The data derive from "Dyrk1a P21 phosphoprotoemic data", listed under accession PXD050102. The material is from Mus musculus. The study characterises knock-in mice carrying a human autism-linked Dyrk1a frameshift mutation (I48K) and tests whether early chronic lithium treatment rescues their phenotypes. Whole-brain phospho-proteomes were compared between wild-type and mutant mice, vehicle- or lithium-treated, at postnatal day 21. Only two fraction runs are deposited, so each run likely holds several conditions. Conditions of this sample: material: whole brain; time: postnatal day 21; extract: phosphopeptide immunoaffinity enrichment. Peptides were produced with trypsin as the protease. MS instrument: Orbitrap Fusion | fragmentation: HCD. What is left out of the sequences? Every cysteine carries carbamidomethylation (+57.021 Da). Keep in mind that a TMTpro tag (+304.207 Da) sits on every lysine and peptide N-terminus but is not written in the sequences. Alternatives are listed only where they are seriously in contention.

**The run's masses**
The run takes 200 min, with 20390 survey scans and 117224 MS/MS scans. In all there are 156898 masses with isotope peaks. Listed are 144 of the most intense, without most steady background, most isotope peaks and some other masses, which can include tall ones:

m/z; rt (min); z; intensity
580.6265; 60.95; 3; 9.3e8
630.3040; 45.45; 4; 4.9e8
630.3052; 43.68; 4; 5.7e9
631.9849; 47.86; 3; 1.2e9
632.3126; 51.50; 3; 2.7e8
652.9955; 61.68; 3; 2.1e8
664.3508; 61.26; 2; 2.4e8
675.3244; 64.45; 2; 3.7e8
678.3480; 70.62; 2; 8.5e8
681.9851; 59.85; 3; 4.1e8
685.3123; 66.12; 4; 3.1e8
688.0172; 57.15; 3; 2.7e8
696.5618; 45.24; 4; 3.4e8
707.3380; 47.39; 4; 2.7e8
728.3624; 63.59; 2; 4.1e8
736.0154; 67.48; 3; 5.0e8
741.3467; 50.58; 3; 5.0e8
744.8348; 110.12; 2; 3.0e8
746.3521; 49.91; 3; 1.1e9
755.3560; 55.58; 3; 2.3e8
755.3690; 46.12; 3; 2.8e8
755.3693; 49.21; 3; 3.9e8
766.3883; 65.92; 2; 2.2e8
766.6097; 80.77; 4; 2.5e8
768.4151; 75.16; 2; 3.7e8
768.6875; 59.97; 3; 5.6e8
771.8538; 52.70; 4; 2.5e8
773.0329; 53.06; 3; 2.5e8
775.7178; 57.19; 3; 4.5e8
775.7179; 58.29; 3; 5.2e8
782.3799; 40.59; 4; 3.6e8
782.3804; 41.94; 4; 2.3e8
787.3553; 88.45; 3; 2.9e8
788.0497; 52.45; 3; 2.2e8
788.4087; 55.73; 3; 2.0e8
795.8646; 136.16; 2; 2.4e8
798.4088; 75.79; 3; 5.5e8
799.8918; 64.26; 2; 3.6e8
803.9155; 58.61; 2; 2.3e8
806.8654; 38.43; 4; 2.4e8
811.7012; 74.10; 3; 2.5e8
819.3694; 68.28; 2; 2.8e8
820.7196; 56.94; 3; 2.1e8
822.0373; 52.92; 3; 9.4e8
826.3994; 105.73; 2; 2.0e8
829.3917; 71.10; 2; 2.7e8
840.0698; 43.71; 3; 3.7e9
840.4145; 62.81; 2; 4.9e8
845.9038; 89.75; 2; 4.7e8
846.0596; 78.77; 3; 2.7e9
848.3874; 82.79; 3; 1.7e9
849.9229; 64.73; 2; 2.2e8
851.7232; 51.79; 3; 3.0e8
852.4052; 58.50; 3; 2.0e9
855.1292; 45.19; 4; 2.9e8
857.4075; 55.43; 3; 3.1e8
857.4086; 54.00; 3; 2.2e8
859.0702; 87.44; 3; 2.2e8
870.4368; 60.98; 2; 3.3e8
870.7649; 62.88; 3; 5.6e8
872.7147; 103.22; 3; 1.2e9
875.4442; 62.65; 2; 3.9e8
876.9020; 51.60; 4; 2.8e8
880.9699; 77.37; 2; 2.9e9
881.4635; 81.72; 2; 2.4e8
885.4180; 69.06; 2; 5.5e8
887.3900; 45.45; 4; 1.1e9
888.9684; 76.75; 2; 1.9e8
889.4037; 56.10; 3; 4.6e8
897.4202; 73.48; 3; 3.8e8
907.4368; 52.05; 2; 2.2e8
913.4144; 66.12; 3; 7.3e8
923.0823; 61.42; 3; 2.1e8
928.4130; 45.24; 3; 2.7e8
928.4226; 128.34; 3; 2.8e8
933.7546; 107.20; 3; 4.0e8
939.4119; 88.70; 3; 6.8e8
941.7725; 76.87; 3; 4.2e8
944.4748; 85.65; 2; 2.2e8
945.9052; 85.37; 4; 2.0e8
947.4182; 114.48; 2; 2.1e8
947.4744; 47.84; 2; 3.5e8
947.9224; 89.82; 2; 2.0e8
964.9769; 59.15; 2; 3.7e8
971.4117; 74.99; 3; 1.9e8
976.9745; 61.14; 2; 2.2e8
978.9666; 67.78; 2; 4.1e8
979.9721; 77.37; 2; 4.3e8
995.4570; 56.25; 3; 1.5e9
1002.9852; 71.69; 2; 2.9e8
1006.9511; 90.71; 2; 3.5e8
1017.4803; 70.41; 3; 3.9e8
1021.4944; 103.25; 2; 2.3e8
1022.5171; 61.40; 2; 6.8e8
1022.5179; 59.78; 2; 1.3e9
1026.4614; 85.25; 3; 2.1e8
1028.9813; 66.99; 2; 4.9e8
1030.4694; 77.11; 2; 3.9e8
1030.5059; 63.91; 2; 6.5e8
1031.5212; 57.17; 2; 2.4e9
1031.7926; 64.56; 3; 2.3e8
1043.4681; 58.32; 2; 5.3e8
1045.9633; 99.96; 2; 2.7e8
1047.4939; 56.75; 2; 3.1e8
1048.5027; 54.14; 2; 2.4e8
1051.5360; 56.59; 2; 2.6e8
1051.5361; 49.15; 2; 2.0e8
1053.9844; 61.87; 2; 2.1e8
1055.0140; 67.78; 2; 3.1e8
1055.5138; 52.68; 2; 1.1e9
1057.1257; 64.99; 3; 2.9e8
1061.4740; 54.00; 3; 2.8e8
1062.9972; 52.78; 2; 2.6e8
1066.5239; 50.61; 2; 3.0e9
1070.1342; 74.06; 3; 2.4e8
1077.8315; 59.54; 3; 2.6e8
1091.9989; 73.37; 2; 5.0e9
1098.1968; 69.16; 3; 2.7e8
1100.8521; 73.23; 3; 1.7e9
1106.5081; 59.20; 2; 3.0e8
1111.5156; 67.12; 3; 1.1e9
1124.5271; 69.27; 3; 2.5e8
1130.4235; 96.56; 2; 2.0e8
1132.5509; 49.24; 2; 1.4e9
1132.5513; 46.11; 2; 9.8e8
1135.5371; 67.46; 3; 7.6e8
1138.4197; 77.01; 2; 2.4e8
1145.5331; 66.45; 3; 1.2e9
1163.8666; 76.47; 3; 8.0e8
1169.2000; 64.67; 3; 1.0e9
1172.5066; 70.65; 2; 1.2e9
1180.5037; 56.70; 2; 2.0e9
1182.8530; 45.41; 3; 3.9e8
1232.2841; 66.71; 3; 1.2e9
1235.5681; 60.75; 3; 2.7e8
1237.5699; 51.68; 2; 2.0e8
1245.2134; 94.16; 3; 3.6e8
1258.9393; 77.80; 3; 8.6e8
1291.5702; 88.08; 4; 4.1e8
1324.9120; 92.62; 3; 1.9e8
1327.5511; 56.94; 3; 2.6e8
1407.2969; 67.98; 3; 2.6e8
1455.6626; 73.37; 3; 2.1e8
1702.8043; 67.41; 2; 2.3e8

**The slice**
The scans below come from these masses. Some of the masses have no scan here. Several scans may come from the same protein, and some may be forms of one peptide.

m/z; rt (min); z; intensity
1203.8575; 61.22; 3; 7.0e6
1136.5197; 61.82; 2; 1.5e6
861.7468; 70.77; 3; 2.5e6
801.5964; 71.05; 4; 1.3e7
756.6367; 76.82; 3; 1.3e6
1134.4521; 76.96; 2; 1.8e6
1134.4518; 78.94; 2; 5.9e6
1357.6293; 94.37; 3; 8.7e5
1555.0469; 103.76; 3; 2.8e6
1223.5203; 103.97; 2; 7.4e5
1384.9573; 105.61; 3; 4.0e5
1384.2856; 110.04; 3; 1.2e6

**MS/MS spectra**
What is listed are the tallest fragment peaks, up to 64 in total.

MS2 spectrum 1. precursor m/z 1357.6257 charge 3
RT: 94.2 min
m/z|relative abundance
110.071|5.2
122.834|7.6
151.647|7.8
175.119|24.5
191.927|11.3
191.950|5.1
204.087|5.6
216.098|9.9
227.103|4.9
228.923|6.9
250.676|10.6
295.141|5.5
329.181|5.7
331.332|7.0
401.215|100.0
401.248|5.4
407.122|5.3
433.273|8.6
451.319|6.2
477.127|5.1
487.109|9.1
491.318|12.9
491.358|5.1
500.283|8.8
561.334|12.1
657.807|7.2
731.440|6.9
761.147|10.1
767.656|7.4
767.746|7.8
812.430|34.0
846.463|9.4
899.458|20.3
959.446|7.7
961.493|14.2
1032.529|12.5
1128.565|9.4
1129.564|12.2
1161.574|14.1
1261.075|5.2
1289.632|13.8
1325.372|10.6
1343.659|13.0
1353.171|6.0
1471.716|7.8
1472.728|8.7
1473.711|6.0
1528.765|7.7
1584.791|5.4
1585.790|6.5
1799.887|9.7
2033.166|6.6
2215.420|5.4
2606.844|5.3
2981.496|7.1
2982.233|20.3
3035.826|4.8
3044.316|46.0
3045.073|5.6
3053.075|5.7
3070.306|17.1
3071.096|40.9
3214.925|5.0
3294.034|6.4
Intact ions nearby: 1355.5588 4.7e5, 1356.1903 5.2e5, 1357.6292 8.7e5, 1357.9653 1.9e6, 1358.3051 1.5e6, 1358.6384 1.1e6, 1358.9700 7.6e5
Annotation: 175.119: y1 | 216.098: internal SQ | 227.103: internal PE | 329.181: internal SQI | 401.215: y3 | 433.273: b1 | 500.283: y4 | 561.334: b2 | 731.440: b4 | 812.430: y7 | 846.463: b5 | 899.458: y8 | 961.493: b6 | 1032.529: b7 | 1128.565: y10 | 1129.564: y10 isotope | 1161.574: b8 | 1289.632: b9 | 1343.659: y12 | 1471.716: y13 | 1472.728: y13 isotope | 1528.765: b12-H3PO4 | 1584.791: y14 | 1585.790: y14 isotope | 1799.887: y16
Proposed sequence: QQGLDDAEQGS[+79.9663]LSDDAASVSQIQSQTQSPQSVPER [low]; alternatively QQGLDDAEQGSLSDDAAS[+79.9663]VSQIQSQTQSPQSVPER [very low]; alternatively QQGLDDAEQGSLS[+79.9663]DDAASVSQIQSQTQSPQSVPER [very low]
Same sequence; the site is what is uncertain.

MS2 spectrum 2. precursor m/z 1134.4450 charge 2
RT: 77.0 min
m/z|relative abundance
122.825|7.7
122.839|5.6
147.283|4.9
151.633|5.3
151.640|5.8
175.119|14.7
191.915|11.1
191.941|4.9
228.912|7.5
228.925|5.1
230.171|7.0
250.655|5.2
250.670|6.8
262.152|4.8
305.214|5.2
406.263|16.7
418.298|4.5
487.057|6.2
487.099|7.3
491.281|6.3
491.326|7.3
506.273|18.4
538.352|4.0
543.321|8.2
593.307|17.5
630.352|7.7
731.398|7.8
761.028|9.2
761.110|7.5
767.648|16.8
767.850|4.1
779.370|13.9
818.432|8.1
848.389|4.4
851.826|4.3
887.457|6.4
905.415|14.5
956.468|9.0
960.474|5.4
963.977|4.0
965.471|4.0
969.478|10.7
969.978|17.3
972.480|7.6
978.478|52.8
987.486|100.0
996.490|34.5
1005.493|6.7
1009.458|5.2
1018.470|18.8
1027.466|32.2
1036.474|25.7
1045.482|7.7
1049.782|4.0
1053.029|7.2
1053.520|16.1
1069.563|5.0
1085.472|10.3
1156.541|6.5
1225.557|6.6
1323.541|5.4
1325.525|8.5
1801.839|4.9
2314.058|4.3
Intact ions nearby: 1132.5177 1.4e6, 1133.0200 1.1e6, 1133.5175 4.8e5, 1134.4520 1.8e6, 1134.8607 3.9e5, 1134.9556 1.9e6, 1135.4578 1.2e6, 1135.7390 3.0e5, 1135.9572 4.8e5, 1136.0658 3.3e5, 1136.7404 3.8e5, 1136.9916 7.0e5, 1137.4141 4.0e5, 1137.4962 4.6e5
Annotation: 175.119: y1 | 262.152: y2 | 305.214: tag ion | 406.263: b1 | 506.273: y4 | 543.321: b2 | 593.307: y5 | 630.352: b3 | 731.398: b4 | 779.370: y7 | 818.432: b5 | 848.389: y8-H3PO4 | 887.457: b6-H3PO4 | 905.415: y9-H3PO4 | 1085.472: parent-H3PO4^2
Proposed sequence: THSTSS[+79.9663]S[+79.9663]IGS[+79.9663]GESPFSR [high]; alternatively THSTS[+79.9663]SS[+79.9663]IGS[+79.9663]GESPFSR [very low]
Same sequence; the site is what is uncertain.

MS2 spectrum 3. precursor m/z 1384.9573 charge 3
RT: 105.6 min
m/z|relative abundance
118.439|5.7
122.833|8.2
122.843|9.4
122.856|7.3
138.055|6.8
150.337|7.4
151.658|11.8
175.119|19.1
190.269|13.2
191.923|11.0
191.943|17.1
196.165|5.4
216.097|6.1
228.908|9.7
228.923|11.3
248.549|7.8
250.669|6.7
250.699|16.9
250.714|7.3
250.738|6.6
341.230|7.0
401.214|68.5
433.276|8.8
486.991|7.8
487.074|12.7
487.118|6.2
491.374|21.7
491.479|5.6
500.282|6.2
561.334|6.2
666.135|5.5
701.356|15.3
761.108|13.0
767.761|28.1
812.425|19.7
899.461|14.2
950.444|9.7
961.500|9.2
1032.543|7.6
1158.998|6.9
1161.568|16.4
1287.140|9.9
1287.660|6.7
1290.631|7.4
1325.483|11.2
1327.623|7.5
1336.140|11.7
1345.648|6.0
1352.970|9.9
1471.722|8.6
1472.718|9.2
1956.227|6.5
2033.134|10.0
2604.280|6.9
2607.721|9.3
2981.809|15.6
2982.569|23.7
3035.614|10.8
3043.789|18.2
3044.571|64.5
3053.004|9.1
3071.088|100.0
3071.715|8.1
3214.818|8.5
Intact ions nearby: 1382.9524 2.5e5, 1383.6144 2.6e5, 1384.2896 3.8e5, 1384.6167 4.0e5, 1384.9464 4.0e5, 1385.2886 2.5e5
Annotation: 175.119: y1 | 401.214: y3 | 433.276: b1 | 500.282: y4 | 561.334: b2 | 812.425: y7 | 899.461: y8 | 961.500: b6 | 1032.543: b7 | 1161.568: b8 | 1471.722: y13 | 1472.718: y13 isotope
Proposed sequence: QQGLDDAEQGS[+79.9663]LS[+79.9663]DDAASVSQIQSQTQSPQSVPER at M+2 [very low]; alternatively QQGLDDAEQGS[+79.9663]LSDDAAS[+79.9663]VSQIQSQTQSPQSVPER at M+2 [very low]; alternatively QQGLDDAEQGS[+79.9663]LSDDAASVS[+79.9663]QIQSQTQSPQSVPER at M+2 [very low]; alternatively QQGLDDAEQGSLS[+79.9663]DDAAS[+79.9663]VSQIQSQTQSPQSVPER at M+2 [very low]
Same sequence; the site is what is uncertain.

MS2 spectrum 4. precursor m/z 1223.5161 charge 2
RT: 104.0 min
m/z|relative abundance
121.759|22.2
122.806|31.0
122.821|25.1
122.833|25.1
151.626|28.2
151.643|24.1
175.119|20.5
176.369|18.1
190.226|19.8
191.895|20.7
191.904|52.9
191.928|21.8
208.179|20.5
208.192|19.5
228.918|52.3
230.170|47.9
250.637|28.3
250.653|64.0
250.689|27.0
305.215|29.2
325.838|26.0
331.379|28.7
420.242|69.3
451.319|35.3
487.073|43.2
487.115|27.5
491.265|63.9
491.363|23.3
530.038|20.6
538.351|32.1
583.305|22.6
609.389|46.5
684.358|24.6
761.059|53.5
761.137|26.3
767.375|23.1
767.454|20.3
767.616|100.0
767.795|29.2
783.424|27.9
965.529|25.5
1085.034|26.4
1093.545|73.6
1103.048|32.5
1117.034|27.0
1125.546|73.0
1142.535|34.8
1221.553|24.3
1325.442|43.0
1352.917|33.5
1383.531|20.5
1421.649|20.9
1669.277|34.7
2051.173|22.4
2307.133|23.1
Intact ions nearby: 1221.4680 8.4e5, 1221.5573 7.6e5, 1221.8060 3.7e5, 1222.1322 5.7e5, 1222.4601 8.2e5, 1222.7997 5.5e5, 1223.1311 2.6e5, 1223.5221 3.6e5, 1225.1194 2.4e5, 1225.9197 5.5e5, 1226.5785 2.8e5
Annotation: 305.215: tag ion | 420.242: b1 | 451.319: y1 | 538.351: y2 | 583.305: b2 | 609.389: y3 | 684.358: b3 | 783.424: b4 | 965.529: b6-H3PO4 | 1383.531: y9
Proposed sequence: DYTVS[+79.9663]LDS[+79.9663]DM[+15.9949]DDASK [very high]

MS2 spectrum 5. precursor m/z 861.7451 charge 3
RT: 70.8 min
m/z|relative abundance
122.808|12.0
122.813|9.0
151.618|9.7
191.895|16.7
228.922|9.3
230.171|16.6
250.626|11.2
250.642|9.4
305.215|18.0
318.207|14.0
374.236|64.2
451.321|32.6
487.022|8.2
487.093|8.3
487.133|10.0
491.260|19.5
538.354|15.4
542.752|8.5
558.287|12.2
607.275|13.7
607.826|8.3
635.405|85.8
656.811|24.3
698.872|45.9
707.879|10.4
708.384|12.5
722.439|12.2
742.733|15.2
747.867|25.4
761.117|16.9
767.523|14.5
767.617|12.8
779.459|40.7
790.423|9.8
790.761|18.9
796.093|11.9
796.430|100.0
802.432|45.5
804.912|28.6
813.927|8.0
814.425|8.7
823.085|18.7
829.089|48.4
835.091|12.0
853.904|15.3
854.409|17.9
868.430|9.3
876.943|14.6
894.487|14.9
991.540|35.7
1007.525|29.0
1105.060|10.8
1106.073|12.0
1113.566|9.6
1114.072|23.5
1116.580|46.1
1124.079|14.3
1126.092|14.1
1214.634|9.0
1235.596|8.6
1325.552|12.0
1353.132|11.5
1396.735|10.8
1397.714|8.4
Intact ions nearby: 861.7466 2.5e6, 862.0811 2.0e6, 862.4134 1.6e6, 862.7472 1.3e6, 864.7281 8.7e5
Annotation: 305.215: tag ion | 318.207: y3^2 | 451.321: y1 | 538.354: y2 | 542.752: b6^2 | 558.287: b7-H3PO4^2 | 607.275: b7^2 | 607.826: b8-H3PO4^2 | 635.405: y3 | 656.811: b8^2 | 722.439: y4 | 747.867: b10-H3PO4^2 | 779.459: y5 | 829.089: parent-H3PO4^3 | 853.904: b12-H3PO4^2 | 854.409: b4 | 894.487: y6 | 991.540: y7 | 1007.525: y16-H3PO4^2 | 1214.634: b8-H3PO4
Proposed sequence: S[+79.9663]PERTEEVLS[+79.9663]PDGSPSK [very high]

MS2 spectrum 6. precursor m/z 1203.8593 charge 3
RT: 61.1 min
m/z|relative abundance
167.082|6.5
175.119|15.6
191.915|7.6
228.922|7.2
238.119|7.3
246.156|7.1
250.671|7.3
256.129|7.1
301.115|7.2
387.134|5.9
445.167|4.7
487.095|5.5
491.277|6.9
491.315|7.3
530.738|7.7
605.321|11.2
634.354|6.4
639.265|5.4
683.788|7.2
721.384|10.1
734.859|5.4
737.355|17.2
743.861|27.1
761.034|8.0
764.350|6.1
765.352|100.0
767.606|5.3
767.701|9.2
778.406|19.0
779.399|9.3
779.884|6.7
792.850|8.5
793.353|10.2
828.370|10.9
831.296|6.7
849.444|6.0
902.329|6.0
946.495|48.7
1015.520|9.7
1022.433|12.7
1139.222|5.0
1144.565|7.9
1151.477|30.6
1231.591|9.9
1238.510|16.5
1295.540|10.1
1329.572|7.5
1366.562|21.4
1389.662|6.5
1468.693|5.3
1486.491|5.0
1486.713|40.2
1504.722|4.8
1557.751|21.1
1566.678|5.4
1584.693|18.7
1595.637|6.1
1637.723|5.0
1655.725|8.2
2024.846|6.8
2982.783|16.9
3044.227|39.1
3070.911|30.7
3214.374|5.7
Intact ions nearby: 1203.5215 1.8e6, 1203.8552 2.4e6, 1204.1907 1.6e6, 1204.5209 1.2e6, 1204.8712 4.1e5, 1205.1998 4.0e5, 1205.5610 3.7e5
Annotation: 175.119: y1 | 238.119: internal APS-H2O | 246.156: y2 | 256.129: internal APS | 301.115: internal AGGD | 387.134: internal PCE | 491.277: b2 | 605.321: b4 | 634.354: y6 | 721.384: y7 | 737.355: a5 | 743.861: y16-H3PO4^2 | 765.352: b5 | 778.406: y8 | 792.850: y16^2 | 793.353: y16^2 isotope | 828.370: y17^2 | 849.444: y9 | 946.495: y10 | 1015.520: y11-H3PO4 | 1022.433: b7 | 1144.565: y12-H3PO4 | 1151.477: b8 | 1231.591: y13-H3PO4 | 1238.510: b9 | 1295.540: b10 | 1329.572: y13 | 1366.562: b11 | 1389.662: y15-H3PO4 | 1486.713: y16-H3PO4 | 1557.751: y17-H3PO4 | 1566.678: y16-H2O | 1584.693: y16 | 1595.637: b14 | 1637.723: y17-H2O | 1655.725: y17 | 2024.846: b19 | 3044.227: b30-H2O
Proposed sequence: GEGGCPCESGAGGDASTVAPSASES[+79.9663]PAGSSSTLAR at M+1 [very high]

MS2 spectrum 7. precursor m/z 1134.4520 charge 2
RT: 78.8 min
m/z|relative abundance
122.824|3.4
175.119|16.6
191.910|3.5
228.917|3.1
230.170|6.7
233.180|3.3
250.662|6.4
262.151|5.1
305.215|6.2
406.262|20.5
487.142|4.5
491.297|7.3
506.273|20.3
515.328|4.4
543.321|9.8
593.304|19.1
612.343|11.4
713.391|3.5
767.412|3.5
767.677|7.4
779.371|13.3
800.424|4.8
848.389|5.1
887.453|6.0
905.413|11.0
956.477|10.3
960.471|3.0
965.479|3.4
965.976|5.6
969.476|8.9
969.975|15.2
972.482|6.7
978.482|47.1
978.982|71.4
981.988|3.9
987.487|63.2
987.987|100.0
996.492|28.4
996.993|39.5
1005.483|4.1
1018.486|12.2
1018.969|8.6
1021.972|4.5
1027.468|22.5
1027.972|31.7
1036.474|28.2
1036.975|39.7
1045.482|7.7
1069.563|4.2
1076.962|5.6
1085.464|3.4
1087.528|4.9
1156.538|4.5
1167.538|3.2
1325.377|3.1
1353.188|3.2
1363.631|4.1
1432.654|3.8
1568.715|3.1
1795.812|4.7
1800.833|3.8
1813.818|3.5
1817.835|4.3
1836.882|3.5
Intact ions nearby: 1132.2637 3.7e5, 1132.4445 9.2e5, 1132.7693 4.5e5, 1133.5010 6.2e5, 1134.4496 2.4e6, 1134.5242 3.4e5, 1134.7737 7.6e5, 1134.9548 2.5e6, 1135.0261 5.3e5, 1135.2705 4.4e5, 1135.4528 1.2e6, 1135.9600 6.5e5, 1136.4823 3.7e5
Same precursor as scan 2, but 2 min later. A modification may sit on another residue here, which would move the fragments between the two sites. Shared peaks include scan 2's b1, b2, y1, y2, y4, y5 and y7.
Annotation: 175.119: y1 | 262.151: y2 | 305.215: tag ion | 406.262: b1 | 506.273: y4 | 515.328: a2 | 543.321: b2 | 593.304: y5 | 612.343: b3-H3PO4 | 713.391: b4-H3PO4 | 779.371: y7 | 800.424: b5-H3PO4 | 848.389: y8-H3PO4 | 887.453: b6-H3PO4 | 905.413: y9-H3PO4 | 1085.464: parent-H3PO4^2 | 1167.538: b8-H3PO4
Proposed sequence: THS[+79.9663]TSSS[+79.9663]IGS[+79.9663]GESPFSR [moderate]; alternatively THSTS[+79.9663]SS[+79.9663]IGS[+79.9663]GESPFSR [very low]; alternatively THSTSS[+79.9663]S[+79.9663]IGS[+79.9663]GESPFSR [very low]; alternatively THST[+79.9663]SSS[+79.9663]IGS[+79.9663]GESPFSR [very low]
Same sequence; the site is what is uncertain.

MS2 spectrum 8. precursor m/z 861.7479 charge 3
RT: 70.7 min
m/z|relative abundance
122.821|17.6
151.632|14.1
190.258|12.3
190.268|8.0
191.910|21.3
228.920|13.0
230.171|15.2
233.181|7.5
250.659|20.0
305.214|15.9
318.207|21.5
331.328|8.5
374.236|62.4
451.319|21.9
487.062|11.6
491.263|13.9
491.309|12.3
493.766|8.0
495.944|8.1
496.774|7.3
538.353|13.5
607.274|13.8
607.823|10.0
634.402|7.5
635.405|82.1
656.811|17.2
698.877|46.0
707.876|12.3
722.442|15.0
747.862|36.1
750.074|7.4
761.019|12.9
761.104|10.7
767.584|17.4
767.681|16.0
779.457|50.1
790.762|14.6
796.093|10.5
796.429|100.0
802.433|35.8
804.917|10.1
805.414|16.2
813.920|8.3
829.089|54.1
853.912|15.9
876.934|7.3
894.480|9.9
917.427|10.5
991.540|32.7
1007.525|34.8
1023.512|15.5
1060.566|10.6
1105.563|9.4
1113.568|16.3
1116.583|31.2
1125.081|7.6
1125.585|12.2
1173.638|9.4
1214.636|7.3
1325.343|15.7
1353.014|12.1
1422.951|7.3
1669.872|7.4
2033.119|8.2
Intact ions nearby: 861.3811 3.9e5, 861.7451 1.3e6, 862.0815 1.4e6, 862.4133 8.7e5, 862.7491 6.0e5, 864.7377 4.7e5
The same precursor as scan 5 and at about the same time. Shared peaks include scan 5's y1, y2, y3, y3^2, y4, y5, y6 and y7.
Annotation: 305.214: tag ion | 318.207: y3^2 | 451.319: y1 | 493.766: b6-H3PO4^2 | 538.353: y2 | 607.274: b7^2 | 607.823: b8-H3PO4^2 | 635.405: y3 | 656.811: b8^2 | 722.442: y4 | 747.862: b10-H3PO4^2 | 779.457: y5 | 829.089: parent-H3PO4^3 | 853.912: b12-H3PO4^2 | 894.480: y6 | 991.540: y7 | 1007.525: y16-H3PO4^2 | 1060.566: y8-H3PO4 | 1173.638: y9-H3PO4 | 1214.636: b8-H3PO4
Proposed sequence: S[+79.9663]PERTEEVLS[+79.9663]PDGSPSK [very high]

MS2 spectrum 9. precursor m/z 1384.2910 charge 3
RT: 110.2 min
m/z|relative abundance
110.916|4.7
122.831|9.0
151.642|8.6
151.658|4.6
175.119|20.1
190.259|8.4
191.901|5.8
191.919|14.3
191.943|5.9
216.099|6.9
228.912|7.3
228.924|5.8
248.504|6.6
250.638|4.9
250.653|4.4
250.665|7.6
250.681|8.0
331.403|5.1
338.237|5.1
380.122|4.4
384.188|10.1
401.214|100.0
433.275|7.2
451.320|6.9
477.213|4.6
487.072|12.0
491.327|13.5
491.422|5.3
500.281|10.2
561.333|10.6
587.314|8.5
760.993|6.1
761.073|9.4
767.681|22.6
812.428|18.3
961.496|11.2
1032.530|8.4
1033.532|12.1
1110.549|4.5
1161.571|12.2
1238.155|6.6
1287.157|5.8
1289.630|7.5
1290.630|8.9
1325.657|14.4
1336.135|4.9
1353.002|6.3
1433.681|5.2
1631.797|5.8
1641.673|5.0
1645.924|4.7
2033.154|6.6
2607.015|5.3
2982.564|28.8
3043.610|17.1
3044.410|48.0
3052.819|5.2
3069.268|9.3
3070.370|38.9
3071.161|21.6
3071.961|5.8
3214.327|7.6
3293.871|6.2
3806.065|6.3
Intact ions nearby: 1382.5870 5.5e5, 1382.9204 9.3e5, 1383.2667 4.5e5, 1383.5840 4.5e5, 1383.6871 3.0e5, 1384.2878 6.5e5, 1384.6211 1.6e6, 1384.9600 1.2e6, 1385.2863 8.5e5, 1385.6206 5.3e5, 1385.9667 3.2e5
Annotation: 175.119: y1 | 216.099: internal QS | 384.188: y3-NH3 | 401.214: y3 | 433.275: b1 | 500.281: y4 | 561.333: b2 | 587.314: y5 | 812.428: y7 | 961.496: b6 | 1032.530: b7 | 1110.549: y10-H3PO4 | 1161.571: b8 | 1289.630: b9 | 1290.630: b9 isotope | 1325.657: y12-H3PO4 | 1433.681: b11
Proposed sequence: QQGLDDAEQGSLSDDAASVS[+79.9663]QIQSQTQS[+79.9663]PQSVPER [very low]; alternatively QQGLDDAEQGSLS[+79.9663]DDAASVSQIQSQTQS[+79.9663]PQSVPER [very low]; alternatively QQGLDDAEQGSLSDDAAS[+79.9663]VSQIQSQTQS[+79.9663]PQSVPER [very low]
Same sequence; the site is what is uncertain.

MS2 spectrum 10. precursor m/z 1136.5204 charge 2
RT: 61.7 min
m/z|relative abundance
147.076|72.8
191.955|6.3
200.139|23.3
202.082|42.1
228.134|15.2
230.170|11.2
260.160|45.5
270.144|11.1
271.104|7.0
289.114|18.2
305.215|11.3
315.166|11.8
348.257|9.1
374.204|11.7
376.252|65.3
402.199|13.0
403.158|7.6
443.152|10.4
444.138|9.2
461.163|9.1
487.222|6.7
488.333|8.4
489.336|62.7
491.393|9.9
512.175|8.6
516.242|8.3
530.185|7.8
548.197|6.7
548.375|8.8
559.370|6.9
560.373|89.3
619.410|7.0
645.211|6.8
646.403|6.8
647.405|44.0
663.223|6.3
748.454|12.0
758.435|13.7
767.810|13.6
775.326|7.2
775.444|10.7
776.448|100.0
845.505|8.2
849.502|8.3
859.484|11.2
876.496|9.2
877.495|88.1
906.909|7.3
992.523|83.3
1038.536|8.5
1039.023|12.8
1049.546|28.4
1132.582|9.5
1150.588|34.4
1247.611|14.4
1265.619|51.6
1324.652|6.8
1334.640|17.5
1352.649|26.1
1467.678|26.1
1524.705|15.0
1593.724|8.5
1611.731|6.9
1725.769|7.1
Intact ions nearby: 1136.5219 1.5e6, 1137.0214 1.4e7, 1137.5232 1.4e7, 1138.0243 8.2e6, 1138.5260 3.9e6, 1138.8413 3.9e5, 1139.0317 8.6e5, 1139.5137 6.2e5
Annotation: 147.076: y1 | 200.139: internal NI-CO | 202.082: internal SN | 228.134: internal NI | 260.160: y2 | 271.104: internal SNS-H2O | 289.114: internal SNS | 305.215: tag ion | 315.166: internal SNI | 348.257: a1 | 374.204: y3 | 376.252: b1 | 402.199: internal SSNI | 403.158: internal NSSN | 489.336: b2 | 560.373: b3 | 619.410: a4 | 647.405: b4 | 748.454: a5 | 758.435: b5-H2O | 776.448: b5 | 849.502: a6 | 859.484: b6-H2O | 877.495: b6 | 992.523: b7 | 1049.546: b8 | 1132.582: b9-H2O | 1150.588: b9 | 1247.611: b10-H2O | 1265.619: b10 | 1324.652: a11 | 1334.640: b11-H2O | 1352.649: b11 | 1593.724: b14-NH3
Proposed sequence: ALASETN[+0.9840]GTDSNGSNSSNIQ [very high]

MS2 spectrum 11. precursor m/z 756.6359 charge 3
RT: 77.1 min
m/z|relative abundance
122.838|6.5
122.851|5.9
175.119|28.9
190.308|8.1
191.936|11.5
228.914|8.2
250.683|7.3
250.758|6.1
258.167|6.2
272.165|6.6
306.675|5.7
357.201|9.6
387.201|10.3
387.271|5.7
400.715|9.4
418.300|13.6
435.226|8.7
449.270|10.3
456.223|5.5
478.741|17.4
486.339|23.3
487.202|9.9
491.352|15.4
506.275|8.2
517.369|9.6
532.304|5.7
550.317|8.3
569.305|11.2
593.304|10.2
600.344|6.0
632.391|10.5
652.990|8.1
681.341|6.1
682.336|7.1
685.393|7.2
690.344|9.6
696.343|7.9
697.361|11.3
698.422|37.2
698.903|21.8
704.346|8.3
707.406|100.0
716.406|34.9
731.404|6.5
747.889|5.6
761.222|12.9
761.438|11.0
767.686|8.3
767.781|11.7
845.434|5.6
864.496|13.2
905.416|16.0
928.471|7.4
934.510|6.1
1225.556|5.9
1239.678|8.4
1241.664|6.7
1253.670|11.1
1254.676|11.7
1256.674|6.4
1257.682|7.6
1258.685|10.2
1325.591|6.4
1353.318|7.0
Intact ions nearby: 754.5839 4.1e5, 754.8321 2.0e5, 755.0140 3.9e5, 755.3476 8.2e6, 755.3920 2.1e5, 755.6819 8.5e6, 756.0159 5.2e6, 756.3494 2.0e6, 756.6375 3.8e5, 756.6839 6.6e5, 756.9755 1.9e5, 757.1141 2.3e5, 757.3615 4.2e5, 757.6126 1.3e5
Annotation: 175.119: y1 | 272.165: b2^2 | 306.675: b3-H3PO4^2 | 357.201: b4-H3PO4^2 | 400.715: b5-H3PO4^2 | 506.275: y4 | 593.304: y5 | 682.336: a3 | 704.346: y6-H2O | 905.416: y9-H3PO4
Proposed sequence: THS[+79.9663]TSS[+79.9663]SIGS[+79.9663]GESPFSR [very low]; alternatively THS[+79.9663]TSSS[+79.9663]IGS[+79.9663]GESPFSR [very low]; alternatively T[+79.9663]HSTSS[+79.9663]SIGS[+79.9663]GESPFSR [very low]; alternatively T[+79.9663]HSTSSS[+79.9663]IGS[+79.9663]GESPFSR [very low]
Same sequence; the site is what is uncertain.

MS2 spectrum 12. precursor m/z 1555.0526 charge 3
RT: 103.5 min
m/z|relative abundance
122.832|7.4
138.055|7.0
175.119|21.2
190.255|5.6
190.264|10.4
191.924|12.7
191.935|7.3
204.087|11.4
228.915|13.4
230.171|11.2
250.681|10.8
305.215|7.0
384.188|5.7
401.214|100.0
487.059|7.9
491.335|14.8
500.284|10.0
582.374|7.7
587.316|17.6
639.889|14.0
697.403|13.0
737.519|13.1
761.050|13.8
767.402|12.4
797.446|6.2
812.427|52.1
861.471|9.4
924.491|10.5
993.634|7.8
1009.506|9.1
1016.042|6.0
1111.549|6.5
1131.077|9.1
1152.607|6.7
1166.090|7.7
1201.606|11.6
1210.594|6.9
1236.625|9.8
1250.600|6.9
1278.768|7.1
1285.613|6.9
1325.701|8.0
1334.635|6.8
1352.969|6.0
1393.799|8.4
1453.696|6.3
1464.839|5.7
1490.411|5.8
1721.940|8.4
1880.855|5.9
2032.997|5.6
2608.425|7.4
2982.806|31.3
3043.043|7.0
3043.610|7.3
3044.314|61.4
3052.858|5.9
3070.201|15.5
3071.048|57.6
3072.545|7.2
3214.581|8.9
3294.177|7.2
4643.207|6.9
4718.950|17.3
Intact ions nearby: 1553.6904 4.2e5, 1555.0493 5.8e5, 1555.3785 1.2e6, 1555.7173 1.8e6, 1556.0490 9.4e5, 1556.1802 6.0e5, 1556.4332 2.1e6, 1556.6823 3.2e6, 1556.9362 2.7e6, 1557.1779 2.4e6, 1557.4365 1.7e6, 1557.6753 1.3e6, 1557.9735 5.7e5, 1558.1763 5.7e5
Annotation: 175.119: y1 | 305.215: tag ion | 384.188: y3-NH3 | 401.214: y3 | 500.284: y4 | 582.374: b5^2 | 587.316: y5 | 639.889: b6^2 | 697.403: b7^2 | 737.519: b1 | 797.446: b9^2 | 812.427: y7 | 861.471: b10^2 | 924.491: b12-H3PO4^2 | 993.634: b3 | 1009.506: y9-H3PO4 | 1250.600: b18-H3PO4^2 | 1278.768: b6 | 1393.799: b7 | 1453.696: y13-H3PO4 | 1464.839: b8 | 1721.940: b10
Proposed sequence: KQQGLDDAEQGS[+79.9663]LS[+79.9663]DDAASVSQIQSQTQS[+79.9663]PQSVPER [low]; alternatively KQQGLDDAEQGS[+79.9663]LSDDAASVS[+79.9663]QIQSQTQS[+79.9663]PQSVPER [very low]; alternatively KQQGLDDAEQGS[+79.9663]LSDDAAS[+79.9663]VSQIQSQTQS[+79.9663]PQSVPER [very low]; alternatively KQQGLDDAEQGS[+79.9663]LS[+79.9663]DDAASVSQIQS[+79.9663]QTQSPQSVPER [very low]
Same sequence; the site is what is uncertain.

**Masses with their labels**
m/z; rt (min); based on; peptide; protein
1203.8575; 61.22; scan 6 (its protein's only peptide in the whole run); GEGGCPCESGAGGDASTVAPSASES[+79.9663]PAGSSSTLAR at M+1; Tmem132a (rests on one peptide)
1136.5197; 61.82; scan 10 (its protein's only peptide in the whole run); ALASETN[+0.9840]GTDSNGSNSSNIQ; Ppp3ca (rests on one peptide)
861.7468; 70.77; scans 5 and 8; S[+79.9663]PERTEEVLS[+79.9663]PDGSPSK; Add3
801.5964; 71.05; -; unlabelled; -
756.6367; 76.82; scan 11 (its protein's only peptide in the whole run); THS[+79.9663]TSS[+79.9663]SIGS[+79.9663]GESPFSR (only a guess); Ndrg3, if the peptide is right (rests on one peptide)
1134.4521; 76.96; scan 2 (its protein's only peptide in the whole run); THSTSS[+79.9663]S[+79.9663]IGS[+79.9663]GESPFSR (site uncertain); Ndrg3 (rests on one peptide)
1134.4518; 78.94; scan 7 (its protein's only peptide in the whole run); THS[+79.9663]TSSS[+79.9663]IGS[+79.9663]GESPFSR (site uncertain); Ndrg3 (rests on one peptide)
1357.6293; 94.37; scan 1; QQGLDDAEQGS[+79.9663]LSDDAASVSQIQSQTQSPQSVPER (site uncertain); Add3
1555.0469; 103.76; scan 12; KQQGLDDAEQGS[+79.9663]LS[+79.9663]DDAASVSQIQSQTQS[+79.9663]PQSVPER (only a guess); Add3, if the peptide is right
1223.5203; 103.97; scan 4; DYTVS[+79.9663]LDS[+79.9663]DM[+15.9949]DDASK; Camsap2
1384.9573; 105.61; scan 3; QQGLDDAEQGS[+79.9663]LS[+79.9663]DDAASVSQIQSQTQSPQSVPER at M+2 (only a guess); Add3, if the peptide is right
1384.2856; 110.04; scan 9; QQGLDDAEQGSLSDDAASVS[+79.9663]QIQSQTQS[+79.9663]PQSVPER (only a guess); Add3, if the peptide is right

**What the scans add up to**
- Scans 1, 5 and 8: 2 peptides of Gamma-adducin (Add3, Q9QYB5). These scans cover residues 573-607 and 664-680 of its 706 residues. Scans 3, 9 and 12 may belong here too.